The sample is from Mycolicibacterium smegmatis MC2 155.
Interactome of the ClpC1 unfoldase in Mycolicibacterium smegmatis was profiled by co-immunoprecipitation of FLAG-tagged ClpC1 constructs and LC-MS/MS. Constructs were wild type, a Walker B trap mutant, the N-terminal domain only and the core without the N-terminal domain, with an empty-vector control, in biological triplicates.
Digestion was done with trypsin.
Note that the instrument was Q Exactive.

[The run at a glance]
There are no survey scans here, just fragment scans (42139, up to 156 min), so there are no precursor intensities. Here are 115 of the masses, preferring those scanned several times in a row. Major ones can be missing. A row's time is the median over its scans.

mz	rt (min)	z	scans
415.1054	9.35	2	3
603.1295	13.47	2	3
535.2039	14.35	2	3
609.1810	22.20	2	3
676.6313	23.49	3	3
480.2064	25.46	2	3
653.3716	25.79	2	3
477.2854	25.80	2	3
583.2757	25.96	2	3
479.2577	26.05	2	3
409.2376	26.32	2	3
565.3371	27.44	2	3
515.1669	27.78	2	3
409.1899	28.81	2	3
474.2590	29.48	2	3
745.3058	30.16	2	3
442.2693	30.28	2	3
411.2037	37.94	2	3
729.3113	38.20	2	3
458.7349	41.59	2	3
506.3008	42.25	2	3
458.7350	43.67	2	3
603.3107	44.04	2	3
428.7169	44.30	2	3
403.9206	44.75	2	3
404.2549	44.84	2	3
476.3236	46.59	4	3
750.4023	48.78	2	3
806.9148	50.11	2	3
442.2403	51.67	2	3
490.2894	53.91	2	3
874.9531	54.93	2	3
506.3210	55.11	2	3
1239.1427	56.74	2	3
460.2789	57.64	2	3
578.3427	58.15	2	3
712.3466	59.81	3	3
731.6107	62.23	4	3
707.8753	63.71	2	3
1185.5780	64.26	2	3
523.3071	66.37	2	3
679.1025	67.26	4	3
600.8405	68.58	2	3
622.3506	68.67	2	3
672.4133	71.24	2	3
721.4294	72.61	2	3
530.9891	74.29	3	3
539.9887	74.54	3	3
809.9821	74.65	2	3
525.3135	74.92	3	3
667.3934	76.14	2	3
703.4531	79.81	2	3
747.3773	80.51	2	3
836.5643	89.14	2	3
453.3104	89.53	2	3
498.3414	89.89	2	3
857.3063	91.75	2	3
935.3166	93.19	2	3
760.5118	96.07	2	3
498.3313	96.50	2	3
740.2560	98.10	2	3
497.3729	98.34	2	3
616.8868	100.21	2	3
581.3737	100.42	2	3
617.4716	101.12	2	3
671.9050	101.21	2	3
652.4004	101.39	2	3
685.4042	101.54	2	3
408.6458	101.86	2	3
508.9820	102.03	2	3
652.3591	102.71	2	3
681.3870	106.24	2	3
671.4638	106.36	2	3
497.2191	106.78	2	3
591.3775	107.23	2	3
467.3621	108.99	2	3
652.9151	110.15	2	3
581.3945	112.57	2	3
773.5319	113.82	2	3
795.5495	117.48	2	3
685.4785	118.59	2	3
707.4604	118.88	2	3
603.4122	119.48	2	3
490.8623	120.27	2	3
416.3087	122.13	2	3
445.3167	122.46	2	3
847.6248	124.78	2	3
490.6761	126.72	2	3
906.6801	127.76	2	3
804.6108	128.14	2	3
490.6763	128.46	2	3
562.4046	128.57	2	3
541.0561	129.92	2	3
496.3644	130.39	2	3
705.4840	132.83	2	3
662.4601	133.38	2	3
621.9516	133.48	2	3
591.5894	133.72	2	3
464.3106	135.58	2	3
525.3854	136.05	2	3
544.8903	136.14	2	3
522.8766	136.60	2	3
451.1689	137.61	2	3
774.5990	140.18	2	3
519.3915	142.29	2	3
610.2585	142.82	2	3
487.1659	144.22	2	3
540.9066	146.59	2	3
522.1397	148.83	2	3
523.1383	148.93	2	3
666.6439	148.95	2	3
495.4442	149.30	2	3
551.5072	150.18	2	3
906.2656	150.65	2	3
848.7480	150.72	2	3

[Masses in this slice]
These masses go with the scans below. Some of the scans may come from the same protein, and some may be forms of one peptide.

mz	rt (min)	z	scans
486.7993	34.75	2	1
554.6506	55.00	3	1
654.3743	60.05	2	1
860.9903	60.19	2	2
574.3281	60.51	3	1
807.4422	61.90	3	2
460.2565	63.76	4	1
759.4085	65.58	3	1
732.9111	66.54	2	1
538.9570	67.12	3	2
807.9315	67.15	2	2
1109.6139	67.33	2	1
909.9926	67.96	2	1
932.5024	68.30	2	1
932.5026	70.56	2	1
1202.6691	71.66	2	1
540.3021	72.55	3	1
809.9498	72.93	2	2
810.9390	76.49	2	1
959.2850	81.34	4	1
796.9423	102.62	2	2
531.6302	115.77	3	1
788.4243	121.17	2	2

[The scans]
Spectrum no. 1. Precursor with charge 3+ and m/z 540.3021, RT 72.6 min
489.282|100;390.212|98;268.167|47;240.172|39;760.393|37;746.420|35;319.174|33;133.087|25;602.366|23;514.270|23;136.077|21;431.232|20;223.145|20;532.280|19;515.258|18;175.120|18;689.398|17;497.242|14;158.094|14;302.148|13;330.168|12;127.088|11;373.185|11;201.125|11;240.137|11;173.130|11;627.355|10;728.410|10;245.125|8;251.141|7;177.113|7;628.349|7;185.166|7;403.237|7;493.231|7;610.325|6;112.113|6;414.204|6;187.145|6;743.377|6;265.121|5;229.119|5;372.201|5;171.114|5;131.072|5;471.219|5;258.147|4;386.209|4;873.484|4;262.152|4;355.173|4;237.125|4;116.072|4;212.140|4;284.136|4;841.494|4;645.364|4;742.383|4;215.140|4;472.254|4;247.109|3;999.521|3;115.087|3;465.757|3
Plausible peptides: {"(+26)-QLYTLDLGSLVAGSR": 0.85}
Source protein: ATP-dependent Clp protease ATP-binding subunit ClpC1 (clpC1, A0R574)
Assigned peaks:
y_1+	175.120
y_2+	262.152
y_3+	319.174
y_4+	390.212
y_5+	489.282
y_6+	602.366
y_7+	689.398
y_8+	746.420
b_2+	268.167
b_3+	431.232
b_4+	532.280
b_5+	645.364
b_6+	760.393
b_7+	873.484
y_1-NH3+	158.094
y_2-NH3+	245.125
y_3-NH3+	302.148
y_4-H2O+	372.201
y_4-NH3+	373.185
y_5-NH3+	472.254
y_8-H2O+	728.410
y_9-H2O+	841.494
b_2-NH3+	251.141
b_3-NH3+	414.204
b_4-H2O+	514.270
b_4-NH3+	515.258
b_5-H2O+	627.355
b_6-H2O+	742.383
b_9-H2O+	999.521
a_1+	127.088
a_2+	240.172
a_3+	403.237
int(LG)	171.114
int(SL-CO)	173.130
int(TL-CO)	187.145
int(SL)	201.125
int(TL)	215.140
int(LD)	229.119
int(YT-CO)	237.125
int(LGS-H2O)	240.137
int(YT-H2O)	247.109
int(LGS)	258.147
int(YT)	265.121
int(TLD)	330.168
int(YTLD)	493.231
immonium Y	136.077

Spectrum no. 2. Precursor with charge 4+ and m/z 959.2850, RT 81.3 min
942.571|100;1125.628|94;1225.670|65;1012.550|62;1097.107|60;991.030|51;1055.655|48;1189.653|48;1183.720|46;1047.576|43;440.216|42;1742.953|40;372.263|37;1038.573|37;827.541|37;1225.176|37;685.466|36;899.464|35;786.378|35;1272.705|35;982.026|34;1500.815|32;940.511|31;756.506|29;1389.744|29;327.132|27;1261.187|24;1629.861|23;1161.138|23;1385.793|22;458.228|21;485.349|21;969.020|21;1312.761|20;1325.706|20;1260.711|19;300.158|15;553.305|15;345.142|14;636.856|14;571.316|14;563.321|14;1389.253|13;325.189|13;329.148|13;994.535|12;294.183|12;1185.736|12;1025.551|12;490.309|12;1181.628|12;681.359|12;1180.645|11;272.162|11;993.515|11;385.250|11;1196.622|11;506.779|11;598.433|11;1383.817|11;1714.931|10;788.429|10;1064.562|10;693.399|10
Plausible peptides: {"EINTRGDIILFIDELHTLVGAGAAEGAIDAASILKPK via the M+2 peak": 0.99}
Source protein: ATP-dependent Clp protease ATP-binding subunit ClpC1 (clpC1, A0R574)
Assigned peaks:
y_3+	372.263
y_4+	485.349
y_5+	598.433
y_6+	685.466
y_7+	756.506
y_8+	827.541
y_9+	942.571
y_10+	1055.655
y_12+	1183.720
y_13+	1312.761
b_4+	458.228
b_7+	786.378
b_8+	899.464
b_9+	1012.550
b_9++	506.779
b_10+	1125.628
b_10++	563.321
b_11+	1272.705
b_11++	636.856
b_12+	1385.793
b_12++	693.399
b_13+	1500.815
b_14+	1629.861
b_15+	1742.953
b_16++	940.511
b_17++	991.030
b_18++	1047.576
b_19++	1097.107
b_21++	1161.138
b_22++	1189.653
b_23++	1225.176
b_4-H2O+	440.216
b_9-H2O+	994.535
b_17-H2O++	982.026
b_18-H2O++	1038.573
b_22-H2O++	1180.645
int(ASI)	272.162
int(AID)	300.158
int(GAAE)	329.148
int(DAAS)	345.142
int(ASIL)	385.250
b_23++ isotope	1225.670

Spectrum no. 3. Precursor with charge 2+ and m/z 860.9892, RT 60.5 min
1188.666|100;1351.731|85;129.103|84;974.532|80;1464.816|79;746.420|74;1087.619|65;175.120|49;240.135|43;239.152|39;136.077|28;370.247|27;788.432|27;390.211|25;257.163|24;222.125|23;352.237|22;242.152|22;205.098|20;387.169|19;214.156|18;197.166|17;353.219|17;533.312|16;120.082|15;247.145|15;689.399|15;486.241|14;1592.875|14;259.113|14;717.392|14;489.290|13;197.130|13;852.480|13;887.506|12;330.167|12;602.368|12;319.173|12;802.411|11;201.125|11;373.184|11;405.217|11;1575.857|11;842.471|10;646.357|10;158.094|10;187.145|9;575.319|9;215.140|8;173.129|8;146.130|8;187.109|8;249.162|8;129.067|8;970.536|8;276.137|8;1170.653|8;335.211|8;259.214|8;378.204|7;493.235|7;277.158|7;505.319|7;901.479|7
Compared with scan 1, the neutral mass is about 102.08 Da heavier. Shared peaks include that scan's y_1+, y_3+, y_4+, y_6+, y_7+ and y_8+. Moved by the same mass: that scan's b_2+ to 370.247 (b_3+ here), b_3+ to 533.312 (b_4+ here).
Plausible peptides: {"KQLYTLDLGSLVAGSR": 0.99}
Source protein: ATP-dependent Clp protease ATP-binding subunit ClpC1 (clpC1, A0R574)
Assigned peaks:
y_1+	175.120
y_3+	319.173
y_4+	390.211
y_6+	602.368
y_7+	689.399
y_8+	746.420
y_10+	974.532
y_11+	1087.619
y_12+	1188.666
y_13+	1351.731
y_14+	1464.816
y_15+	1592.875
b_2+	257.163
b_3+	370.247
b_4+	533.312
y_1-NH3+	158.094
y_4-NH3+	373.184
y_12-H2O+	1170.653
y_15-NH3+	1575.857
y_15-NH3++	788.432
b_2-H2O+	239.152
b_2-NH3+	240.135
b_3-H2O+	352.237
b_3-NH3+	353.219
a_4+	505.319
precursor-NH3++	852.480
int(AG)	129.067
int(SL-CO)	173.129
int(TL-CO)	187.145
int(TL-H2O)	197.130
int(SL)	201.125
int(QL-CO)	214.156
int(TL)	215.140
int(QL)	242.152
int(LY-CO)	249.162
int(LY)	277.158
int(TLD)	330.167
int(LYT)	378.204
int(QLY)	405.217
int(YTLD)	493.235
immonium Y	136.077

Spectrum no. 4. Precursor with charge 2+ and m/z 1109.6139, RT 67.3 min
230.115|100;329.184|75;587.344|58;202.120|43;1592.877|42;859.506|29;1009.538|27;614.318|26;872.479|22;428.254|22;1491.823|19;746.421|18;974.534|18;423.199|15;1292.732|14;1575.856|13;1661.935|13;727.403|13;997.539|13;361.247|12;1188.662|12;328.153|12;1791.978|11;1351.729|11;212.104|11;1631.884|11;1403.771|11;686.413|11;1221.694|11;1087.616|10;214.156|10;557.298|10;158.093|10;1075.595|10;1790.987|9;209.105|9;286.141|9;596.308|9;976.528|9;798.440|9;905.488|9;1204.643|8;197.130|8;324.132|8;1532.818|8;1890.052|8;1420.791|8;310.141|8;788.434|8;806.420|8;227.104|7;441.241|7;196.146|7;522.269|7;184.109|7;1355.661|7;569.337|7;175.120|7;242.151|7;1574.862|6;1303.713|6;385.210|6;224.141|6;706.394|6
Plausible peptides: {"(cam)-TAVVEGLAQAIVHGEVPETLK": 0.75}
Source protein: ATP-dependent Clp protease ATP-binding subunit ClpC1 (clpC1, A0R574), if the peptide is right
Assigned peaks:
y_3+	361.247
y_5+	587.344
y_6+	686.413
y_8+	872.479
y_9+	1009.538
y_11+	1221.694
y_12+	1292.732
y_13+	1420.791
y_14+	1491.823
y_14++	746.421
y_16+	1661.935
y_17+	1790.987
y_18+	1890.052
b_2+	230.115
b_3+	329.184
b_4+	428.254
b_5+	557.298
b_6+	614.318
b_7+	727.403
b_8+	798.440
b_10+	997.539
b_14+	1403.771
b_15+	1532.818
b_16+	1631.884
y_5-H2O+	569.337
b_2-H2O+	212.104
b_6-H2O+	596.308
a_2+	202.120
int(VP)	197.130
int(PE)	227.104
int(GLA)	242.151
int(VEG)	286.141
int(PET-H2O)	310.141
int(HGE)	324.132
int(PET)	328.153
int(VVEG)	385.210
int(VHGE)	423.199
y_17+ isotope	1791.978

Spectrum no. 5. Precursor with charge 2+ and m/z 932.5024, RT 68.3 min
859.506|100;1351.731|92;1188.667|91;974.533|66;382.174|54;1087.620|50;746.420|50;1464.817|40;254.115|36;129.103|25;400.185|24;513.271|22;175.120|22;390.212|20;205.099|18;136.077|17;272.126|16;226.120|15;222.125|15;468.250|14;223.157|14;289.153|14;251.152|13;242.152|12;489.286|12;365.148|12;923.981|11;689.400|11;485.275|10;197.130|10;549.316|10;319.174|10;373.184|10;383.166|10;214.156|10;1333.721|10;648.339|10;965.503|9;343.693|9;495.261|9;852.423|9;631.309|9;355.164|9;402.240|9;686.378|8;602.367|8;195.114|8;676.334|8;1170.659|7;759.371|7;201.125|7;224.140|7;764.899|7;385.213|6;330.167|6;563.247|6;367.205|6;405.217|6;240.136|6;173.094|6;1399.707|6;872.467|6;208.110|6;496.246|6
Compared with scan 3, this peptide measures about 143.03 Da heavier. Recurring here: scan 3's y_6+, y_7+, y_8+, y_10+, y_11+, y_12+, y_13+ and y_14+. Shifted by that mass: that scan's b_2+ to 400.185 (b_3+ here), b_3+ to 513.271 (b_4+ here), b_4+ to 676.334 (b_5+ here).
Plausible peptides: {"(fo)-DKQLYTLDLGSLVAGSR": 0.90}
Source protein: ATP-dependent Clp protease ATP-binding subunit ClpC1 (clpC1, A0R574)
Assigned peaks:
y_1+	175.120
y_3+	319.174
y_4+	390.212
y_5+	489.286
y_6+	602.367
y_7+	689.400
y_8+	746.420
y_9+	859.506
y_10+	974.533
y_11+	1087.620
y_12+	1188.667
y_13+	1351.731
y_14+	1464.817
b_2+	272.126
b_3+	400.185
b_4+	513.271
b_5+	676.334
y_4-NH3+	373.184
y_12-H2O+	1170.659
y_13-H2O+	1333.721
b_2-H2O+	254.115
b_3-H2O+	382.174
b_4-H2O+	495.261
b_4-NH3+	496.246
b_6-H2O+	759.371
b_14-NH3++	764.899
a_4+	485.275
a_5+	648.339
precursor-NH3++	923.981
int(SL)	201.125
int(QL-CO)	214.156
int(QL)	242.152
int(TLD)	330.167
int(QLY)	405.217
immonium Y	136.077

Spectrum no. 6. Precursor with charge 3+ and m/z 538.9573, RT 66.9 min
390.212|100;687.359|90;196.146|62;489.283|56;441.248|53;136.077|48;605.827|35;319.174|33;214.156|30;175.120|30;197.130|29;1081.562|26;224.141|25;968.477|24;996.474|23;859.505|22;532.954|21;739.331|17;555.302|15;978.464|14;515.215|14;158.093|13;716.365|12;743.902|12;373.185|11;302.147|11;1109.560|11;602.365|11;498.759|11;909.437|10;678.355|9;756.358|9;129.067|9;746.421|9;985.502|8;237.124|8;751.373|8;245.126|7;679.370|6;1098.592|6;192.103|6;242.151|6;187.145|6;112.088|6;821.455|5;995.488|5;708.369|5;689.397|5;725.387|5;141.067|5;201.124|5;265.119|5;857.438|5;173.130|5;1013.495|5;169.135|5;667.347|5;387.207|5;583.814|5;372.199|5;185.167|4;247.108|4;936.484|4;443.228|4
Compared with scan 1, the neutral mass is about 4.03 Da lighter. Shared peaks include scan 1's y_1+, y_3+, y_4+, y_5+, y_6+, y_7+ and y_8+. Shifted by that mass: scan 1's b_6+ to 756.358.
Plausible peptides: {"QLYTLDLGSLVAGSR with a sodium ion in place of a proton (+21.982 Da); the site is not settled": 0.90}
Source protein: ATP-dependent Clp protease ATP-binding subunit ClpC1 (clpC1, A0R574)
Assigned peaks:
y_1+	175.120
y_3+	319.174
y_4+	390.212
y_5+	489.283
y_6+	602.365
y_7+	689.397
y_8+	746.421
y_9+	859.505
y_10++	498.759
y_11++	555.302
y_12++	605.827
y_13++	687.359
y_14++	743.902
b_2+	242.151
b_6+	756.358
b_9+	1013.495
y_1-NH3+	158.093
y_2-NH3+	245.126
y_3-NH3+	302.147
y_4-H2O+	372.199
y_4-NH3+	373.185
y_13-H2O++	678.355
b_2-H2O+	224.141
b_3-H2O+	387.207
b_6-NH3+	739.331
b_8-NH3+	909.437
b_9-H2O+	995.488
b_9-NH3+	996.474
b_10-NH3+	1109.560
a_2+	214.156
a_9+	985.502
precursor-H2O+++	532.954
int(AG)	129.067
int(SL-CO)	173.130
int(SL)	201.124
int(YT-CO)	237.124
int(YT-H2O)	247.108
int(YT)	265.119
int(YTLD(na))	515.215
immonium R-NH3	112.088
immonium Y	136.077

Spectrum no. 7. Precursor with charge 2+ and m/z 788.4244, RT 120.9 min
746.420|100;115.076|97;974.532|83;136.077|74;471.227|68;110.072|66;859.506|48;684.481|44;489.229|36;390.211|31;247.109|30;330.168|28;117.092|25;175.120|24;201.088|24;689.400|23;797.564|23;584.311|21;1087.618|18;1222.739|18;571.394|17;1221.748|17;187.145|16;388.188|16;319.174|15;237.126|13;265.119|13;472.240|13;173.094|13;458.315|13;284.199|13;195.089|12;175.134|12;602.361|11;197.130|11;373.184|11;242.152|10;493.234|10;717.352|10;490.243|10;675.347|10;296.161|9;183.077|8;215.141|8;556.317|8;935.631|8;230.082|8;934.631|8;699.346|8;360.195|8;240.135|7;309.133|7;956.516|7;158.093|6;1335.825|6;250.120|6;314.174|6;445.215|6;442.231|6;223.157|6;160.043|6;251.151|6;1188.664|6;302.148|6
Relative to scan 6, the neutral mass is about 39.02 Da lighter. The peaks in common include scan 6's y_1+, y_3+, y_4+, y_6+, y_7+, y_8+ and y_9+. Shifted by that mass: scan 6's b_6+ to 717.352.
Plausible peptides: {"(pyro)-QLYTLDLGSLVAGSR": 0.90}
Source protein: ATP-dependent Clp protease ATP-binding subunit ClpC1 (clpC1, A0R574)
Assigned peaks:
y_1+	175.120
y_3+	319.174
y_4+	390.211
y_6+	602.361
y_7+	689.400
y_8+	746.420
y_9+	859.506
y_10+	974.532
y_11+	1087.618
y_12+	1188.664
b_3+	388.188
b_6+	717.352
y_1-NH3+	158.093
y_3-NH3+	302.148
y_4-NH3+	373.184
y_10-H2O+	956.516
b_4-H2O+	471.227
b_5-H2O+	584.311
a_2+	197.130
a_3+	360.195
int(TL-CO)	187.145
int(TL)	215.141
int(YT-CO)	237.126
int(YT-H2O)	247.109
int(YT)	265.119
int(LVA)	284.199
int(TLD)	330.168
int(YTLD)	493.234
immonium Y	136.077

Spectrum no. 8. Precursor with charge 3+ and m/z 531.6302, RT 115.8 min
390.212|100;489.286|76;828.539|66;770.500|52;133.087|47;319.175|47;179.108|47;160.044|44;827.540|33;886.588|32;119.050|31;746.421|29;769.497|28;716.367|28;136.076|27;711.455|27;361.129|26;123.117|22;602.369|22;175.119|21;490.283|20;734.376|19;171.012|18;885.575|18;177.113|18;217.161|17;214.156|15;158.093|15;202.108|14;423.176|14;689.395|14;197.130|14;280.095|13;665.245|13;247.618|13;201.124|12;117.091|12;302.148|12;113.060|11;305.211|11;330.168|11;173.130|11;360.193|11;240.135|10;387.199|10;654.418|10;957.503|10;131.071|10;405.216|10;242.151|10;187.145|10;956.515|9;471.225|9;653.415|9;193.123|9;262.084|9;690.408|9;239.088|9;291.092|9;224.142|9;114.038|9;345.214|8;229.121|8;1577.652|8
Relative to scan 7, the neutral mass is about 17.03 Da heavier. The peaks in common include scan 7's y_1+, y_3+, y_4+, y_6+, y_7+ and y_8+. Shifted by that mass: that scan's b_3+ to 405.216, b_6+ to 734.376.
Plausible peptides: {"QLYTLDLGSLVAGSR": 0.99}
Source protein: ATP-dependent Clp protease ATP-binding subunit ClpC1 (clpC1, A0R574)
Assigned peaks:
y_1+	175.119
y_3+	319.175
y_4+	390.212
y_5+	489.286
y_6+	602.369
y_7+	689.395
y_8+	746.421
b_2+	242.151
b_3+	405.216
b_6+	734.376
y_1-NH3+	158.093
y_3-NH3+	302.148
y_10-H2O+	956.515
y_10-NH3+	957.503
b_2-H2O+	224.142
b_6-H2O+	716.367
a_2+	214.156
int(TLD)	330.168
immonium Y	136.076

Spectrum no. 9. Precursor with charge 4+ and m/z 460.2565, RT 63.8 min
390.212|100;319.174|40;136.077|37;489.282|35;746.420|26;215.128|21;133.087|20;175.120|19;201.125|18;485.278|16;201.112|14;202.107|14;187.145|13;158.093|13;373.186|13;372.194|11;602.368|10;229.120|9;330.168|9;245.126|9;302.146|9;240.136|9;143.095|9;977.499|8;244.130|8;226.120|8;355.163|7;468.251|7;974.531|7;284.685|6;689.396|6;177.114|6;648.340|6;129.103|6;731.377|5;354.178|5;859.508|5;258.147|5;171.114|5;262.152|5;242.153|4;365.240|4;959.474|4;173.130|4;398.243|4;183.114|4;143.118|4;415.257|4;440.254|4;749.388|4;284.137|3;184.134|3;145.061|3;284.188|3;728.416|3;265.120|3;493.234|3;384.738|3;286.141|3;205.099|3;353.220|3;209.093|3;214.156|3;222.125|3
Plausible peptides: {"DKQLYTLDLGSLVAGSR via the M+2 peak": 0.99}
Source protein: ATP-dependent Clp protease ATP-binding subunit ClpC1 (clpC1, A0R574)
Assigned peaks:
y_1+	175.120
y_2+	262.152
y_3+	319.174
y_4+	390.212
y_5+	489.282
y_6+	602.368
y_7+	689.396
y_8+	746.420
y_9+	859.508
y_10+	974.531
b_2+	244.130
b_3+	372.194
b_4+	485.278
b_5+	648.340
b_6+	749.388
b_8+	977.499
y_1-NH3+	158.093
y_2-NH3+	245.126
y_3-NH3+	302.146
y_4-NH3+	373.186
y_8-H2O+	728.416
b_2-H2O+	226.120
b_3-H2O+	354.178
b_3-NH3+	355.163
b_4-NH3+	468.251
b_6-H2O+	731.377
int(LG-CO)	143.118
int(GS)	145.061
int(LG)	171.114
int(SL-CO)	173.130
int(SL-H2O)	183.114
int(SL)	201.125
int(QL-CO)	214.156
int(LD)	229.120
int(LGS-H2O)	240.136
int(QL)	242.153
int(LGS)	258.147
int(YT)	265.120
int(DLG)	286.141
int(TLD)	330.168
int(YTLD)	493.234
immonium Y	136.077

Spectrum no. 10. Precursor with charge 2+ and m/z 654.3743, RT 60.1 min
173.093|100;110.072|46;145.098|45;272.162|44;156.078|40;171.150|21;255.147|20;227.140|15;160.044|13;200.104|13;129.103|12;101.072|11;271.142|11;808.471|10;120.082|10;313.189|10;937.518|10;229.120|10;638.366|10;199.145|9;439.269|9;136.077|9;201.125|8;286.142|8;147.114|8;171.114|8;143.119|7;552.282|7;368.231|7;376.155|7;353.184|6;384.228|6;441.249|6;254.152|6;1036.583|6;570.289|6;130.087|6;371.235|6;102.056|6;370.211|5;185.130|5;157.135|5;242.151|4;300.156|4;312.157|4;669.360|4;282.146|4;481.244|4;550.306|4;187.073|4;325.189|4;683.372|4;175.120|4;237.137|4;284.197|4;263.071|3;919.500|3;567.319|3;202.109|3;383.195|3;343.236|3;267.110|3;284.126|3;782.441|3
Plausible peptides: {"TAVVEGLAQAIVH": 0.99}
Source protein: ATP-dependent Clp protease ATP-binding subunit ClpC1 (clpC1, A0R574)
Assigned peaks:
y_1+	156.078
y_2+	255.147
y_3+	368.231
y_4+	439.269
y_6+	638.366
y_8+	808.471
y_9+	937.518
y_10+	1036.583
b_2+	173.093
b_3+	272.162
b_4+	371.235
y_2-H2O+	237.137
y_5-NH3+	550.306
y_9-H2O+	919.500
b_3-H2O+	254.152
a_2+	145.098
a_4+	343.236
int(AV-CO)	143.119
int(LA-CO)	157.135
int(AV)	171.114
int(VV-CO)	171.150
int(LA)	185.130
int(EG)	187.073
int(VV)	199.145
int(AQ)	200.104
int(VE-CO)	201.125
int(VE)	229.120
int(GLA)	242.151
int(AQA)	271.142
int(EGL-H2O)	282.146
int(AIV)	284.197
int(VEG)	286.142
int(EGL)	300.156
int(LAQ)	313.189
int(GLAQ)	370.211
int(LAQA)	384.228
immonium Q	101.072
immonium E	102.056
immonium H	110.072

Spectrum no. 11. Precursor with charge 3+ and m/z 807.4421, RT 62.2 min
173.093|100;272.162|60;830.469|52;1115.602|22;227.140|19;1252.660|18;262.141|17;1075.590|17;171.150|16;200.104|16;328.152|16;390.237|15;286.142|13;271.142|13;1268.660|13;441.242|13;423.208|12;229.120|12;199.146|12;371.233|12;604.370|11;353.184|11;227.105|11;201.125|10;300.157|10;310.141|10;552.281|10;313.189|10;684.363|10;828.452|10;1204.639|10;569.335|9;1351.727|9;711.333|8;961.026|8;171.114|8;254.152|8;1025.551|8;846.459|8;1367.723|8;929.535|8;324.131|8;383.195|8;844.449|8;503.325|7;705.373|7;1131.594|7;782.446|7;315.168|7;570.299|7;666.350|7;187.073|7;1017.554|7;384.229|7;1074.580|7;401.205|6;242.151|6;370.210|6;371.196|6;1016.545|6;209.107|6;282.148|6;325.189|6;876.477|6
Plausible peptides: unassigned

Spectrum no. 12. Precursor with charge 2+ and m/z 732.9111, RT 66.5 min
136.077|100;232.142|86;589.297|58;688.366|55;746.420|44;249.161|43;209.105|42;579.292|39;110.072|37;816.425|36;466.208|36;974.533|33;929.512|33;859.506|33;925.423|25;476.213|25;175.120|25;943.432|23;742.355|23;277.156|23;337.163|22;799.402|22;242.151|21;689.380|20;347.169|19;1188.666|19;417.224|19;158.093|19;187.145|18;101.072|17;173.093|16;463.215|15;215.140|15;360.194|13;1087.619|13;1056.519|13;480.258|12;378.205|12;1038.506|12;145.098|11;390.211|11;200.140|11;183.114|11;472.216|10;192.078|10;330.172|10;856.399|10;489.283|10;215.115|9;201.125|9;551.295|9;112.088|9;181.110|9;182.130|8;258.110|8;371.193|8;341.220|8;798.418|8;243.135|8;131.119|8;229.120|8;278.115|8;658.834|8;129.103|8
Compared with scan 8, the neutral mass is about 128.06 Da lighter. The peaks in common include that scan's y_1+, y_4+, y_5+ and y_8+. Moved by the same mass: that scan's b_3+ to 277.156 (b_2+ here).
Plausible peptides: {"LYTLDLGSLVAGSR": 0.99}
Source protein: ATP-dependent Clp protease ATP-binding subunit ClpC1 (clpC1, A0R574)
Assigned peaks:
y_1+	175.120
y_4+	390.211
y_5+	489.283
y_8+	746.420
y_9+	859.506
y_10+	974.533
y_11+	1087.619
y_12+	1188.666
b_2+	277.156
b_3+	378.205
y_1-NH3+	158.093
b_3-H2O+	360.194
a_2+	249.161
int(LVAG)	341.220
immonium R-NH3	112.088
immonium Y	136.077

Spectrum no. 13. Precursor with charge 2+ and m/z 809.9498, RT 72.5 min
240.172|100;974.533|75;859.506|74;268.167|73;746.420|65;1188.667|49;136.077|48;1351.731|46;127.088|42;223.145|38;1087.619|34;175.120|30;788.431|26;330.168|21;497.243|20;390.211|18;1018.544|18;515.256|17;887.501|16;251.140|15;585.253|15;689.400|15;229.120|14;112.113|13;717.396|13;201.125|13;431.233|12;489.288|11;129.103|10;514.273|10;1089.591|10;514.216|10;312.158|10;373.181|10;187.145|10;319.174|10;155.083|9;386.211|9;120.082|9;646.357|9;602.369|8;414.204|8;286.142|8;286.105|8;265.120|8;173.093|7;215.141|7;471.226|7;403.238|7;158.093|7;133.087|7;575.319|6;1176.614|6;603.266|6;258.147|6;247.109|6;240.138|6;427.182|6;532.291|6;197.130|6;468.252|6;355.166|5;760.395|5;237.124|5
Same neutral mass as scan 1, in a different charge state and at about the same time. Shared peaks include that scan's b_3+, b_6+, y_1+, y_3+, y_4+, y_6+, y_7+ and y_8+.
Plausible peptides: {"(+26)-QLYTLDLGSLVAGSR": 0.80}
Source protein: ATP-dependent Clp protease ATP-binding subunit ClpC1 (clpC1, A0R574), if the peptide is right
Assigned peaks:
y_1+	175.120
y_3+	319.174
y_4+	390.211
y_6+	602.369
y_7+	689.400
y_8+	746.420
y_9+	859.506
y_10+	974.533
y_11+	1087.619
y_12+	1188.667
y_13+	1351.731
b_1+	155.083
b_2+	268.167
b_3+	431.233
b_6+	760.395
y_1-NH3+	158.093
b_2-NH3+	251.140
b_3-NH3+	414.204
b_4-H2O+	514.273
b_4-NH3+	515.256
a_1+	127.088
a_2+	240.172
a_3+	403.238
int(TL-CO)	187.145
int(TL-H2O)	197.130
int(SL)	201.125
int(TL)	215.141
int(LD)	229.120
int(YT-CO)	237.124
int(LGS-H2O)	240.138
int(YT-H2O)	247.109
int(LGS)	258.147
int(YT)	265.120
int(DLG)	286.142
int(TLD-H2O)	312.158
int(TLD)	330.168
immonium Y	136.077

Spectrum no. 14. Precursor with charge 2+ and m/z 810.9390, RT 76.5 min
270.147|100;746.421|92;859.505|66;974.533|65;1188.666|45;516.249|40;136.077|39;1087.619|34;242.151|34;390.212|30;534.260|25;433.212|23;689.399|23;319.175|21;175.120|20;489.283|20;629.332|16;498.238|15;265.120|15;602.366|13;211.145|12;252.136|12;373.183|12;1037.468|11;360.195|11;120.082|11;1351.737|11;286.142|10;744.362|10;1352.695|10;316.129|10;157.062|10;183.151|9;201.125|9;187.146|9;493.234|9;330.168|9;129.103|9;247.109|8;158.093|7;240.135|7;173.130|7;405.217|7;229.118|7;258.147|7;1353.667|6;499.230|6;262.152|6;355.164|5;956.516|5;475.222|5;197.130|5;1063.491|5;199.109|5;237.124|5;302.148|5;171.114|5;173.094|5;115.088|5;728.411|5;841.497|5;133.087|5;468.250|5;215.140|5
Against scan 8, this peptide measures about 27.99 Da heavier. The peaks in common include scan 8's y_1+, y_3+, y_4+, y_5+, y_6+, y_7+ and y_8+. Moved by the same mass: scan 8's b_2+ to 270.147, b_3+ to 433.212.
Plausible peptides: {"(fo)-QLYTLDLGSLVAGSR": 0.90}
Source protein: ATP-dependent Clp protease ATP-binding subunit ClpC1 (clpC1, A0R574)
Assigned peaks:
y_1+	175.120
y_2+	262.152
y_3+	319.175
y_4+	390.212
y_5+	489.283
y_6+	602.366
y_7+	689.399
y_8+	746.421
y_9+	859.505
y_10+	974.533
y_11+	1087.619
y_12+	1188.666
y_13+	1351.737
b_1+	157.062
b_2+	270.147
b_3+	433.212
b_4+	534.260
y_1-NH3+	158.093
y_3-NH3+	302.148
y_4-NH3+	373.183
y_8-H2O+	728.411
y_9-H2O+	841.497
y_10-H2O+	956.516
b_2-H2O+	252.136
b_4-H2O+	516.249
b_5-H2O+	629.332
b_6-H2O+	744.362
a_2+	242.151
a_3+	405.217
int(LG)	171.114
int(SL-CO)	173.130
int(TL-CO)	187.146
int(TL-H2O)	197.130
int(SL)	201.125
int(TL)	215.140
int(LD)	229.118
int(YT-CO)	237.124
int(LGS-H2O)	240.135
int(YT-H2O)	247.109
int(LGS)	258.147
int(YT)	265.120
int(DLG)	286.142
int(TLD)	330.168
int(YTLD)	493.234
immonium Y	136.077

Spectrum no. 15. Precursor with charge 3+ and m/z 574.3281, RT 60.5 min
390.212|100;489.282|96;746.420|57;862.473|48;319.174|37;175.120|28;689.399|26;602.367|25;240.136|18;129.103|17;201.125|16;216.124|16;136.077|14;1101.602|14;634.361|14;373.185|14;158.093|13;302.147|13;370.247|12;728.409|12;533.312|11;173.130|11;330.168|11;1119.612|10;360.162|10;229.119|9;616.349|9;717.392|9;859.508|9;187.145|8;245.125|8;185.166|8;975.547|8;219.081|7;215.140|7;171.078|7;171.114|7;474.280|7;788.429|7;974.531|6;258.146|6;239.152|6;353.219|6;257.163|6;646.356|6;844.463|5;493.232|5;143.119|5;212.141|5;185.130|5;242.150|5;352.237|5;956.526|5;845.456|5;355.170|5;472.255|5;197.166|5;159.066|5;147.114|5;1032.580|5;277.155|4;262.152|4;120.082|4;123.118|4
The same neutral mass as scan 3, at another charge and at about the same time. Shared peaks include scan 3's b_4+, y_1+, y_3+, y_4+, y_6+, y_7+, y_8+ and y_10+.
Plausible peptides: {"KQLYTLDLGSLVAGSR": 0.99}
Source protein: ATP-dependent Clp protease ATP-binding subunit ClpC1 (clpC1, A0R574)
Assigned peaks:
y_1+	175.120
y_2+	262.152
y_3+	319.174
y_4+	390.212
y_5+	489.282
y_6+	602.367
y_7+	689.399
y_8+	746.420
y_9+	859.508
y_10+	974.531
b_2+	257.163
b_3+	370.247
b_4+	533.312
b_5+	634.361
b_7+	862.473
b_9+	1032.580
b_10+	1119.612
y_1-NH3+	158.093
y_2-NH3+	245.125
y_3-NH3+	302.147
y_4-NH3+	373.185
y_5-NH3+	472.255
y_8-H2O+	728.409
y_10-H2O+	956.526
y_15-NH3++	788.429
b_2-H2O+	239.152
b_2-NH3+	240.136
b_2-H2O++	120.082
b_3-H2O+	352.237
b_3-NH3+	353.219
b_5-H2O+	616.349
b_7-H2O+	844.463
b_10-H2O+	1101.602
int(LG-CO)	143.119
int(LG)	171.114
int(SL-CO)	173.130
int(TL-CO)	187.145
int(SL)	201.125
int(TL)	215.140
int(LD)	229.119
int(QL)	242.150
int(LGS)	258.146
int(LY)	277.155
int(TLD)	330.168
int(YTLD)	493.232
immonium Y	136.077

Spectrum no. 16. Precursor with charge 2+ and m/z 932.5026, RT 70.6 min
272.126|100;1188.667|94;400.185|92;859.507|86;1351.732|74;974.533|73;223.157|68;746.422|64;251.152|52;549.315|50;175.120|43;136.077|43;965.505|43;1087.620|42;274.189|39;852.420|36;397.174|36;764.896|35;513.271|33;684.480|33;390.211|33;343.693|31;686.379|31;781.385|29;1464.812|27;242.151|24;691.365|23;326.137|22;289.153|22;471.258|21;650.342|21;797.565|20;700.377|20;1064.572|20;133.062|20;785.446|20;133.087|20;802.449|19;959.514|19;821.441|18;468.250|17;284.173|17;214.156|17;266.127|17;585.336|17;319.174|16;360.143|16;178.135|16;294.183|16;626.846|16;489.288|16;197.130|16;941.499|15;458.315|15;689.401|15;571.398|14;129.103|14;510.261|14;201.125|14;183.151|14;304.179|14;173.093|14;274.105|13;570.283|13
The same precursor as scan 5, but 2 min later. Shared peaks include scan 5's y_7+, y_8+, y_9+, y_10+, y_11+, y_12+, y_13+ and y_14+.
Plausible peptides: {"(fo)-DKQLYTLDLGSLVAGSR": 0.85}
Source protein: ATP-dependent Clp protease ATP-binding subunit ClpC1 (clpC1, A0R574)
Assigned peaks:
y_1+	175.120
y_3+	319.174
y_4+	390.211
y_7+	689.401
y_8+	746.422
y_9+	859.507
y_10+	974.533
y_11+	1087.620
y_12+	1188.667
y_13+	1351.732
y_14+	1464.812
b_2+	272.126
b_3+	400.185
b_4+	513.271
y_6-NH3+	585.336
b_14-NH3++	764.896
int(SL)	201.125
int(QL-CO)	214.156
int(QL)	242.151
immonium Y	136.077

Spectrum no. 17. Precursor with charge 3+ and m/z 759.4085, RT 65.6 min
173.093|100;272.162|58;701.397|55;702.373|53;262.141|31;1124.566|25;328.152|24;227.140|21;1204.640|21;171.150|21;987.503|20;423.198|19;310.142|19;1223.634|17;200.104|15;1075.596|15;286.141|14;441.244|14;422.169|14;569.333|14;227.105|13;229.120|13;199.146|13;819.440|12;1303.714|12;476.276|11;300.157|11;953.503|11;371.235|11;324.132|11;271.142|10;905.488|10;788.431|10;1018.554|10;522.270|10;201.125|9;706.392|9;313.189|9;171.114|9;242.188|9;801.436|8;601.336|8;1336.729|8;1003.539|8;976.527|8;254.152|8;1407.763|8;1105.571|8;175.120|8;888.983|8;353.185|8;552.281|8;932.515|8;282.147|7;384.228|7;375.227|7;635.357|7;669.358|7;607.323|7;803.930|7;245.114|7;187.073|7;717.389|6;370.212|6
Against scan 10, this peptide measures about 968.47 Da heavier. Shared peaks include that scan's b_2+, b_3+ and b_4+. Shifted by that mass: scan 10's y_1+ to 1124.566 (y_10+ here), y_2+ to 1223.634 (y_11+ here), y_3+ to 1336.729 (y_12+ here), y_4+ to 1407.763 (y_13+ here).
Plausible peptides: {"TAVVEGLAQAIVHGEVPETLKD": 0.90}
Source protein: ATP-dependent Clp protease ATP-binding subunit ClpC1 (clpC1, A0R574)
Assigned peaks:
y_2+	262.141
y_3+	375.227
y_4+	476.276
y_6+	702.373
y_7+	801.436
y_9+	987.503
y_10+	1124.566
y_11+	1223.634
y_12+	1336.729
y_13+	1407.763
y_15++	803.930
y_17++	888.983
y_18++	953.503
b_2+	173.093
b_3+	272.162
b_4+	371.235
y_2-NH3+	245.114
b_3-H2O+	254.152
int(AV)	171.114
int(VV-CO)	171.150
int(EG)	187.073
int(VV)	199.146
int(AQ)	200.104
int(VE-CO)	201.125
int(PE)	227.105
int(VE)	229.120
int(LK)	242.188
int(AQA)	271.142
int(EGL-H2O)	282.147
int(VEG)	286.141
int(EGL)	300.157
int(PET-H2O)	310.142
int(LAQ)	313.189
int(HGE)	324.132
int(PET)	328.152
int(GLAQ)	370.212
int(LAQA)	384.228
int(VHGE)	423.198
int(PETLK)	569.333

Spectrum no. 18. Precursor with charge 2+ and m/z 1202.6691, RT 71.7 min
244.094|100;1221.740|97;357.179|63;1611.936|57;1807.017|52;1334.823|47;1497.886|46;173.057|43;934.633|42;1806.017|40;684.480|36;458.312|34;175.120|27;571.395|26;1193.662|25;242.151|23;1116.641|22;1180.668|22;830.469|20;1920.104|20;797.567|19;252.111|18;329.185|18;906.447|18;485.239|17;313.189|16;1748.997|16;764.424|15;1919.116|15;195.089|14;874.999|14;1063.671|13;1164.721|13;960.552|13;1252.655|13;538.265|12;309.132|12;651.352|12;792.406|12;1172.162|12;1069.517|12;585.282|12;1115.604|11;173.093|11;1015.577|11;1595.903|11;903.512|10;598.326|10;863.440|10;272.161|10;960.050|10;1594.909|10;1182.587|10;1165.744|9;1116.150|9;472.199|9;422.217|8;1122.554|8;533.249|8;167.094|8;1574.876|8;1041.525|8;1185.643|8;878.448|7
Compared with scan 17, this peptide measures about 128.12 Da heavier. Recurring here: scan 17's b_2+ and b_3+. Shifted by that mass: that scan's y_9+ to 1115.604 (y_10+ here).
Plausible peptides: {"TAVVEGLAQAIVHGEVPETLKDK": 0.60, "PGSDKLIDAVVAHGTAGDIAARLR via the M+1 peak": 0.15}
Different peptides fit this precursor.
Source protein: ATP-dependent Clp protease ATP-binding subunit ClpC1 (clpC1, A0R574), if the peptide is right
Assigned peaks (top candidate):
y_7+	830.469
y_10+	1115.604
y_11+	1252.655
y_21++	1116.641
b_2+	173.093
b_3+	272.161
b_16+	1574.876
precursor-H2O++	1193.662

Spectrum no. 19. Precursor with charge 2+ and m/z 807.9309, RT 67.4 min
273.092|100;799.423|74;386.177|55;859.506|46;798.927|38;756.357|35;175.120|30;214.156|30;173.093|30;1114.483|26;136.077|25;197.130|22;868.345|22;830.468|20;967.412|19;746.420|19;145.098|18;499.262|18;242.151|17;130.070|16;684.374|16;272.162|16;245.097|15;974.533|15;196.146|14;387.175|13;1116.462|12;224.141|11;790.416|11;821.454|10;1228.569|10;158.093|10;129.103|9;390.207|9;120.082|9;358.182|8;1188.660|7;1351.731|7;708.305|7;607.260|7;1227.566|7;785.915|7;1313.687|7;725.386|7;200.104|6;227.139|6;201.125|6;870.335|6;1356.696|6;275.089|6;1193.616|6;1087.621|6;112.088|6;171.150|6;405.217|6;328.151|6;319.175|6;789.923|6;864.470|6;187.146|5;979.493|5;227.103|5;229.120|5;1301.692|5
The same neutral mass and time as scan 6, whose b_2+, b_6+, y_3+, y_4+, y_8+ and y_9+ recur. So it is probably the same peptide, though this scan can't settle it alone.
Plausible peptides: not identified

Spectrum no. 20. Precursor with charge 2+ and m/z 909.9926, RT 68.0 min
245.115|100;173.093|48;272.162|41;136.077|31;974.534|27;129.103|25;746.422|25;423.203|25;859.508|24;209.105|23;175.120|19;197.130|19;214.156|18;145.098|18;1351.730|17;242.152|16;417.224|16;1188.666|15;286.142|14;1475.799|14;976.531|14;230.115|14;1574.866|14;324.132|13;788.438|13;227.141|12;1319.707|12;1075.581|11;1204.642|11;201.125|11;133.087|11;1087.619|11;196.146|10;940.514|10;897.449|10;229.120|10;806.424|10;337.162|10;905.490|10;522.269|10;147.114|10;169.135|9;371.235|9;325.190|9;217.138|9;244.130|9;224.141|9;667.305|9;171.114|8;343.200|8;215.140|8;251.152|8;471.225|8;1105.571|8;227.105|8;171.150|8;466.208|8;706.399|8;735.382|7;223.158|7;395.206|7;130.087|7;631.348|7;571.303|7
Relative to scan 17, the neutral mass is about 457.23 Da lighter. Recurring here: scan 17's b_2+, b_3+ and b_4+.
Plausible peptides: {"TAVVEGLAQAIVHGEVPE": 0.90}
Source protein: ATP-dependent Clp protease ATP-binding subunit ClpC1 (clpC1, A0R574)
Assigned peaks:
y_2+	245.115
y_6+	667.305
y_13+	1319.707
b_2+	173.093
b_3+	272.162
b_4+	371.235
b_10+	940.514
b_15+	1475.799
b_16+	1574.866
y_2-H2O+	227.105
a_2+	145.098
int(GLA)	242.152
int(VEG)	286.142
int(HGE)	324.132
int(VHGE)	423.203

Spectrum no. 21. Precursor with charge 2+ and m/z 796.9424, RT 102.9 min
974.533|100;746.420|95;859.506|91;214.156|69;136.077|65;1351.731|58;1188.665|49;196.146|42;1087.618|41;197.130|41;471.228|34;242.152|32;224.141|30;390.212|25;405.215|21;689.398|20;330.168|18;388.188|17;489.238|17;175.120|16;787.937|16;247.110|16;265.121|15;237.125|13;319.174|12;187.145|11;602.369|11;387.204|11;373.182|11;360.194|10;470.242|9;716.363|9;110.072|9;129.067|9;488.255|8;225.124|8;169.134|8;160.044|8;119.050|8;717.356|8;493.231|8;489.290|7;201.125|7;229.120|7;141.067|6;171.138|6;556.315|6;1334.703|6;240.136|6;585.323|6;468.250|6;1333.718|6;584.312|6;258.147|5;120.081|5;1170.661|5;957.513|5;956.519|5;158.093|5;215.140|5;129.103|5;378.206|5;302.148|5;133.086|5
The same neutral mass as scan 8, at another charge, but 13 min earlier. The peaks in common include scan 8's b_2+, b_3+, y_1+, y_3+, y_4+, y_6+, y_7+ and y_8+.
Plausible peptides: {"QLYTLDLGSLVAGSR": 0.99}
Source protein: ATP-dependent Clp protease ATP-binding subunit ClpC1 (clpC1, A0R574)
Assigned peaks:
y_1+	175.120
y_3+	319.174
y_4+	390.212
y_6+	602.369
y_7+	689.398
y_8+	746.420
y_9+	859.506
y_10+	974.533
y_11+	1087.618
y_12+	1188.665
y_13+	1351.731
b_2+	242.152
b_3+	405.215
y_1-NH3+	158.093
y_3-NH3+	302.148
y_4-NH3+	373.182
y_10-H2O+	956.519
y_10-NH3+	957.513
y_12-H2O+	1170.661
y_13-H2O+	1333.718
y_13-NH3+	1334.703
b_2-H2O+	224.141
b_2-NH3+	225.124
b_3-H2O+	387.204
b_3-NH3+	388.188
b_4-H2O+	488.255
b_4-NH3+	489.238
b_6-H2O+	716.363
b_6-NH3+	717.356
a_2+	214.156
precursor-H2O++	787.937
int(AG)	129.067
int(TL-CO)	187.145
int(TL-H2O)	197.130
int(SL)	201.125
int(TL)	215.140
int(LD)	229.120
int(YT-CO)	237.125
int(LGS-H2O)	240.136
int(YT-H2O)	247.110
int(LGS)	258.147
int(YT)	265.121
int(TLD)	330.168
int(LYT-H2O)	360.194
int(LYT)	378.206
int(YTLD)	493.231
immonium Y	136.077

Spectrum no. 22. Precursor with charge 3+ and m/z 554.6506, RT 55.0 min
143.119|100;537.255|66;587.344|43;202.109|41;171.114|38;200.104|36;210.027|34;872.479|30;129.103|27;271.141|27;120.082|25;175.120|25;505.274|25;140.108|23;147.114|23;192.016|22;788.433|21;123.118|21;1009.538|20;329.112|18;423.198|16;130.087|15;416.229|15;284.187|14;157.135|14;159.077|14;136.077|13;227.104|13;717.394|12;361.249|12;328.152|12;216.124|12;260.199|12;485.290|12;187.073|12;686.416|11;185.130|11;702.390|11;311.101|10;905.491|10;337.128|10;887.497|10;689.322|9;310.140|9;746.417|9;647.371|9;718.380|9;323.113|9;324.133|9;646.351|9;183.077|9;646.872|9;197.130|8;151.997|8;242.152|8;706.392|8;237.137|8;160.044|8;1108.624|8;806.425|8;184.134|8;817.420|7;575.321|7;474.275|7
Plausible peptides: {"GLAQAIVHGEVPETLK": 0.99}
Source protein: ATP-dependent Clp protease ATP-binding subunit ClpC1 (clpC1, A0R574)
Assigned peaks:
y_1+	147.114
y_2+	260.199
y_3+	361.249
y_5+	587.344
y_6+	686.416
y_8+	872.479
y_9+	1009.538
y_9++	505.274
y_12++	646.872
y_14++	746.417
b_2+	171.114
b_3+	242.152
y_1-H2O+	129.103
y_1-NH3+	130.087
y_4-NH3++	237.137
y_13-NH3++	702.390
a_2+	143.119
int(AQA)	271.141
int(PET-H2O)	310.140
int(HGE)	324.133
int(PET)	328.152
y_12++ isotope	647.371

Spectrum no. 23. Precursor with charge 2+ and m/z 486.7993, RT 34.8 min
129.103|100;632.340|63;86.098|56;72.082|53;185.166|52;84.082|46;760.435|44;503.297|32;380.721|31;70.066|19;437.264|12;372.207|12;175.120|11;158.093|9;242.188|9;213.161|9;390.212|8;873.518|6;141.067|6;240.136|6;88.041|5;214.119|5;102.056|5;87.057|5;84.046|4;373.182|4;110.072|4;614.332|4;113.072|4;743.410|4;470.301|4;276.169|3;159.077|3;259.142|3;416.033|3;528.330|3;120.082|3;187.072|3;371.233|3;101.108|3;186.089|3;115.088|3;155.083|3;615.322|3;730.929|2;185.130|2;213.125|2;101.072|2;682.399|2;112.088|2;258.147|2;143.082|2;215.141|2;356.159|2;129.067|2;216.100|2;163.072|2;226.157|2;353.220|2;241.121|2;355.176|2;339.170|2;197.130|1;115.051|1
Plausible peptides: {"VLKEINTR": 0.99}
Source protein: ATP-dependent Clp protease ATP-binding subunit ClpC1 (clpC1, A0R574)
Assigned peaks:
y_1+	175.120
y_2+	276.169
y_3+	390.212
y_4+	503.297
y_5+	632.340
y_6+	760.435
y_6++	380.721
y_7+	873.518
y_7++	437.264
b_2+	213.161
b_4+	470.301
y_1-NH3+	158.093
y_2-NH3+	259.142
y_3-NH3+	373.182
y_5-H2O+	614.332
y_6-NH3+	743.410
y_6-NH3++	372.207
a_2+	185.166
int(NT)	216.100
int(KE-H2O)	240.136
int(LK)	242.188
int(KE)	258.147
int(LKE-H2O)	353.220
int(LKE)	371.233
immonium V	72.082
immonium E-H2O	84.046
immonium K-NH3	84.082
immonium L/I	86.098
immonium N	87.057
immonium K	101.108
immonium E	102.056
immonium R-NH3	112.088

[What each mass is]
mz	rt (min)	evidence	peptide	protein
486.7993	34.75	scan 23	VLKEINTR	clpC1
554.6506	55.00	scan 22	GLAQAIVHGEVPETLK	clpC1
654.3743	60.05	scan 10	TAVVEGLAQAIVH	clpC1
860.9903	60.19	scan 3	KQLYTLDLGSLVAGSR	clpC1
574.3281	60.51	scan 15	KQLYTLDLGSLVAGSR	clpC1
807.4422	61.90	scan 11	unknown	-
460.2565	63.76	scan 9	DKQLYTLDLGSLVAGSR via the M+2 peak	clpC1
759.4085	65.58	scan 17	TAVVEGLAQAIVHGEVPETLKD	clpC1
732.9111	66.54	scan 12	LYTLDLGSLVAGSR	clpC1
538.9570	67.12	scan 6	QLYTLDLGSLVAGSR plus a sodium ion in place of a proton (+21.982 Da), site not determined	clpC1
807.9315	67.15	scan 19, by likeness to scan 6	QLYTLDLGSLVAGSR + a sodium ion in place of a proton (+21.982 Da) (site open)	clpC1
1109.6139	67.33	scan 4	(cam)-TAVVEGLAQAIVHGEVPETLK (uncertain)	clpC1, if the peptide is right
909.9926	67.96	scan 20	TAVVEGLAQAIVHGEVPE	clpC1
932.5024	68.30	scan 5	(fo)-DKQLYTLDLGSLVAGSR	clpC1
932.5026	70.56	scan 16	(fo)-DKQLYTLDLGSLVAGSR	clpC1
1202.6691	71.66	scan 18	TAVVEGLAQAIVHGEVPETLKDK (uncertain)	clpC1, if the peptide is right
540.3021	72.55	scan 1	(+26)-QLYTLDLGSLVAGSR	clpC1
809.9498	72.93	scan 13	(+26)-QLYTLDLGSLVAGSR (uncertain)	clpC1, if the peptide is right
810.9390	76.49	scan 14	(fo)-QLYTLDLGSLVAGSR	clpC1
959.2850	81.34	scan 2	EINTRGDIILFIDELHTLVGAGAAEGAIDAASILKPK via the M+2 peak	clpC1
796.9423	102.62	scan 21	QLYTLDLGSLVAGSR	clpC1
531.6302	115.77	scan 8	QLYTLDLGSLVAGSR	clpC1
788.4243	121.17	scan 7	(pyro)-QLYTLDLGSLVAGSR	clpC1

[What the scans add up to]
- Scans 1, 2, 3, 5, 6, 7, 8, 9, 10, 12, 14, 15, 16, 17, 20, 21, 22 and 23: 10 peptides of ATP-dependent Clp protease ATP-binding subunit ClpC1 (clpC1, A0R574). These scans cover residues 223-260 and 272-311 of its 848 residues. Scans 4, 13 and 18 may belong here too.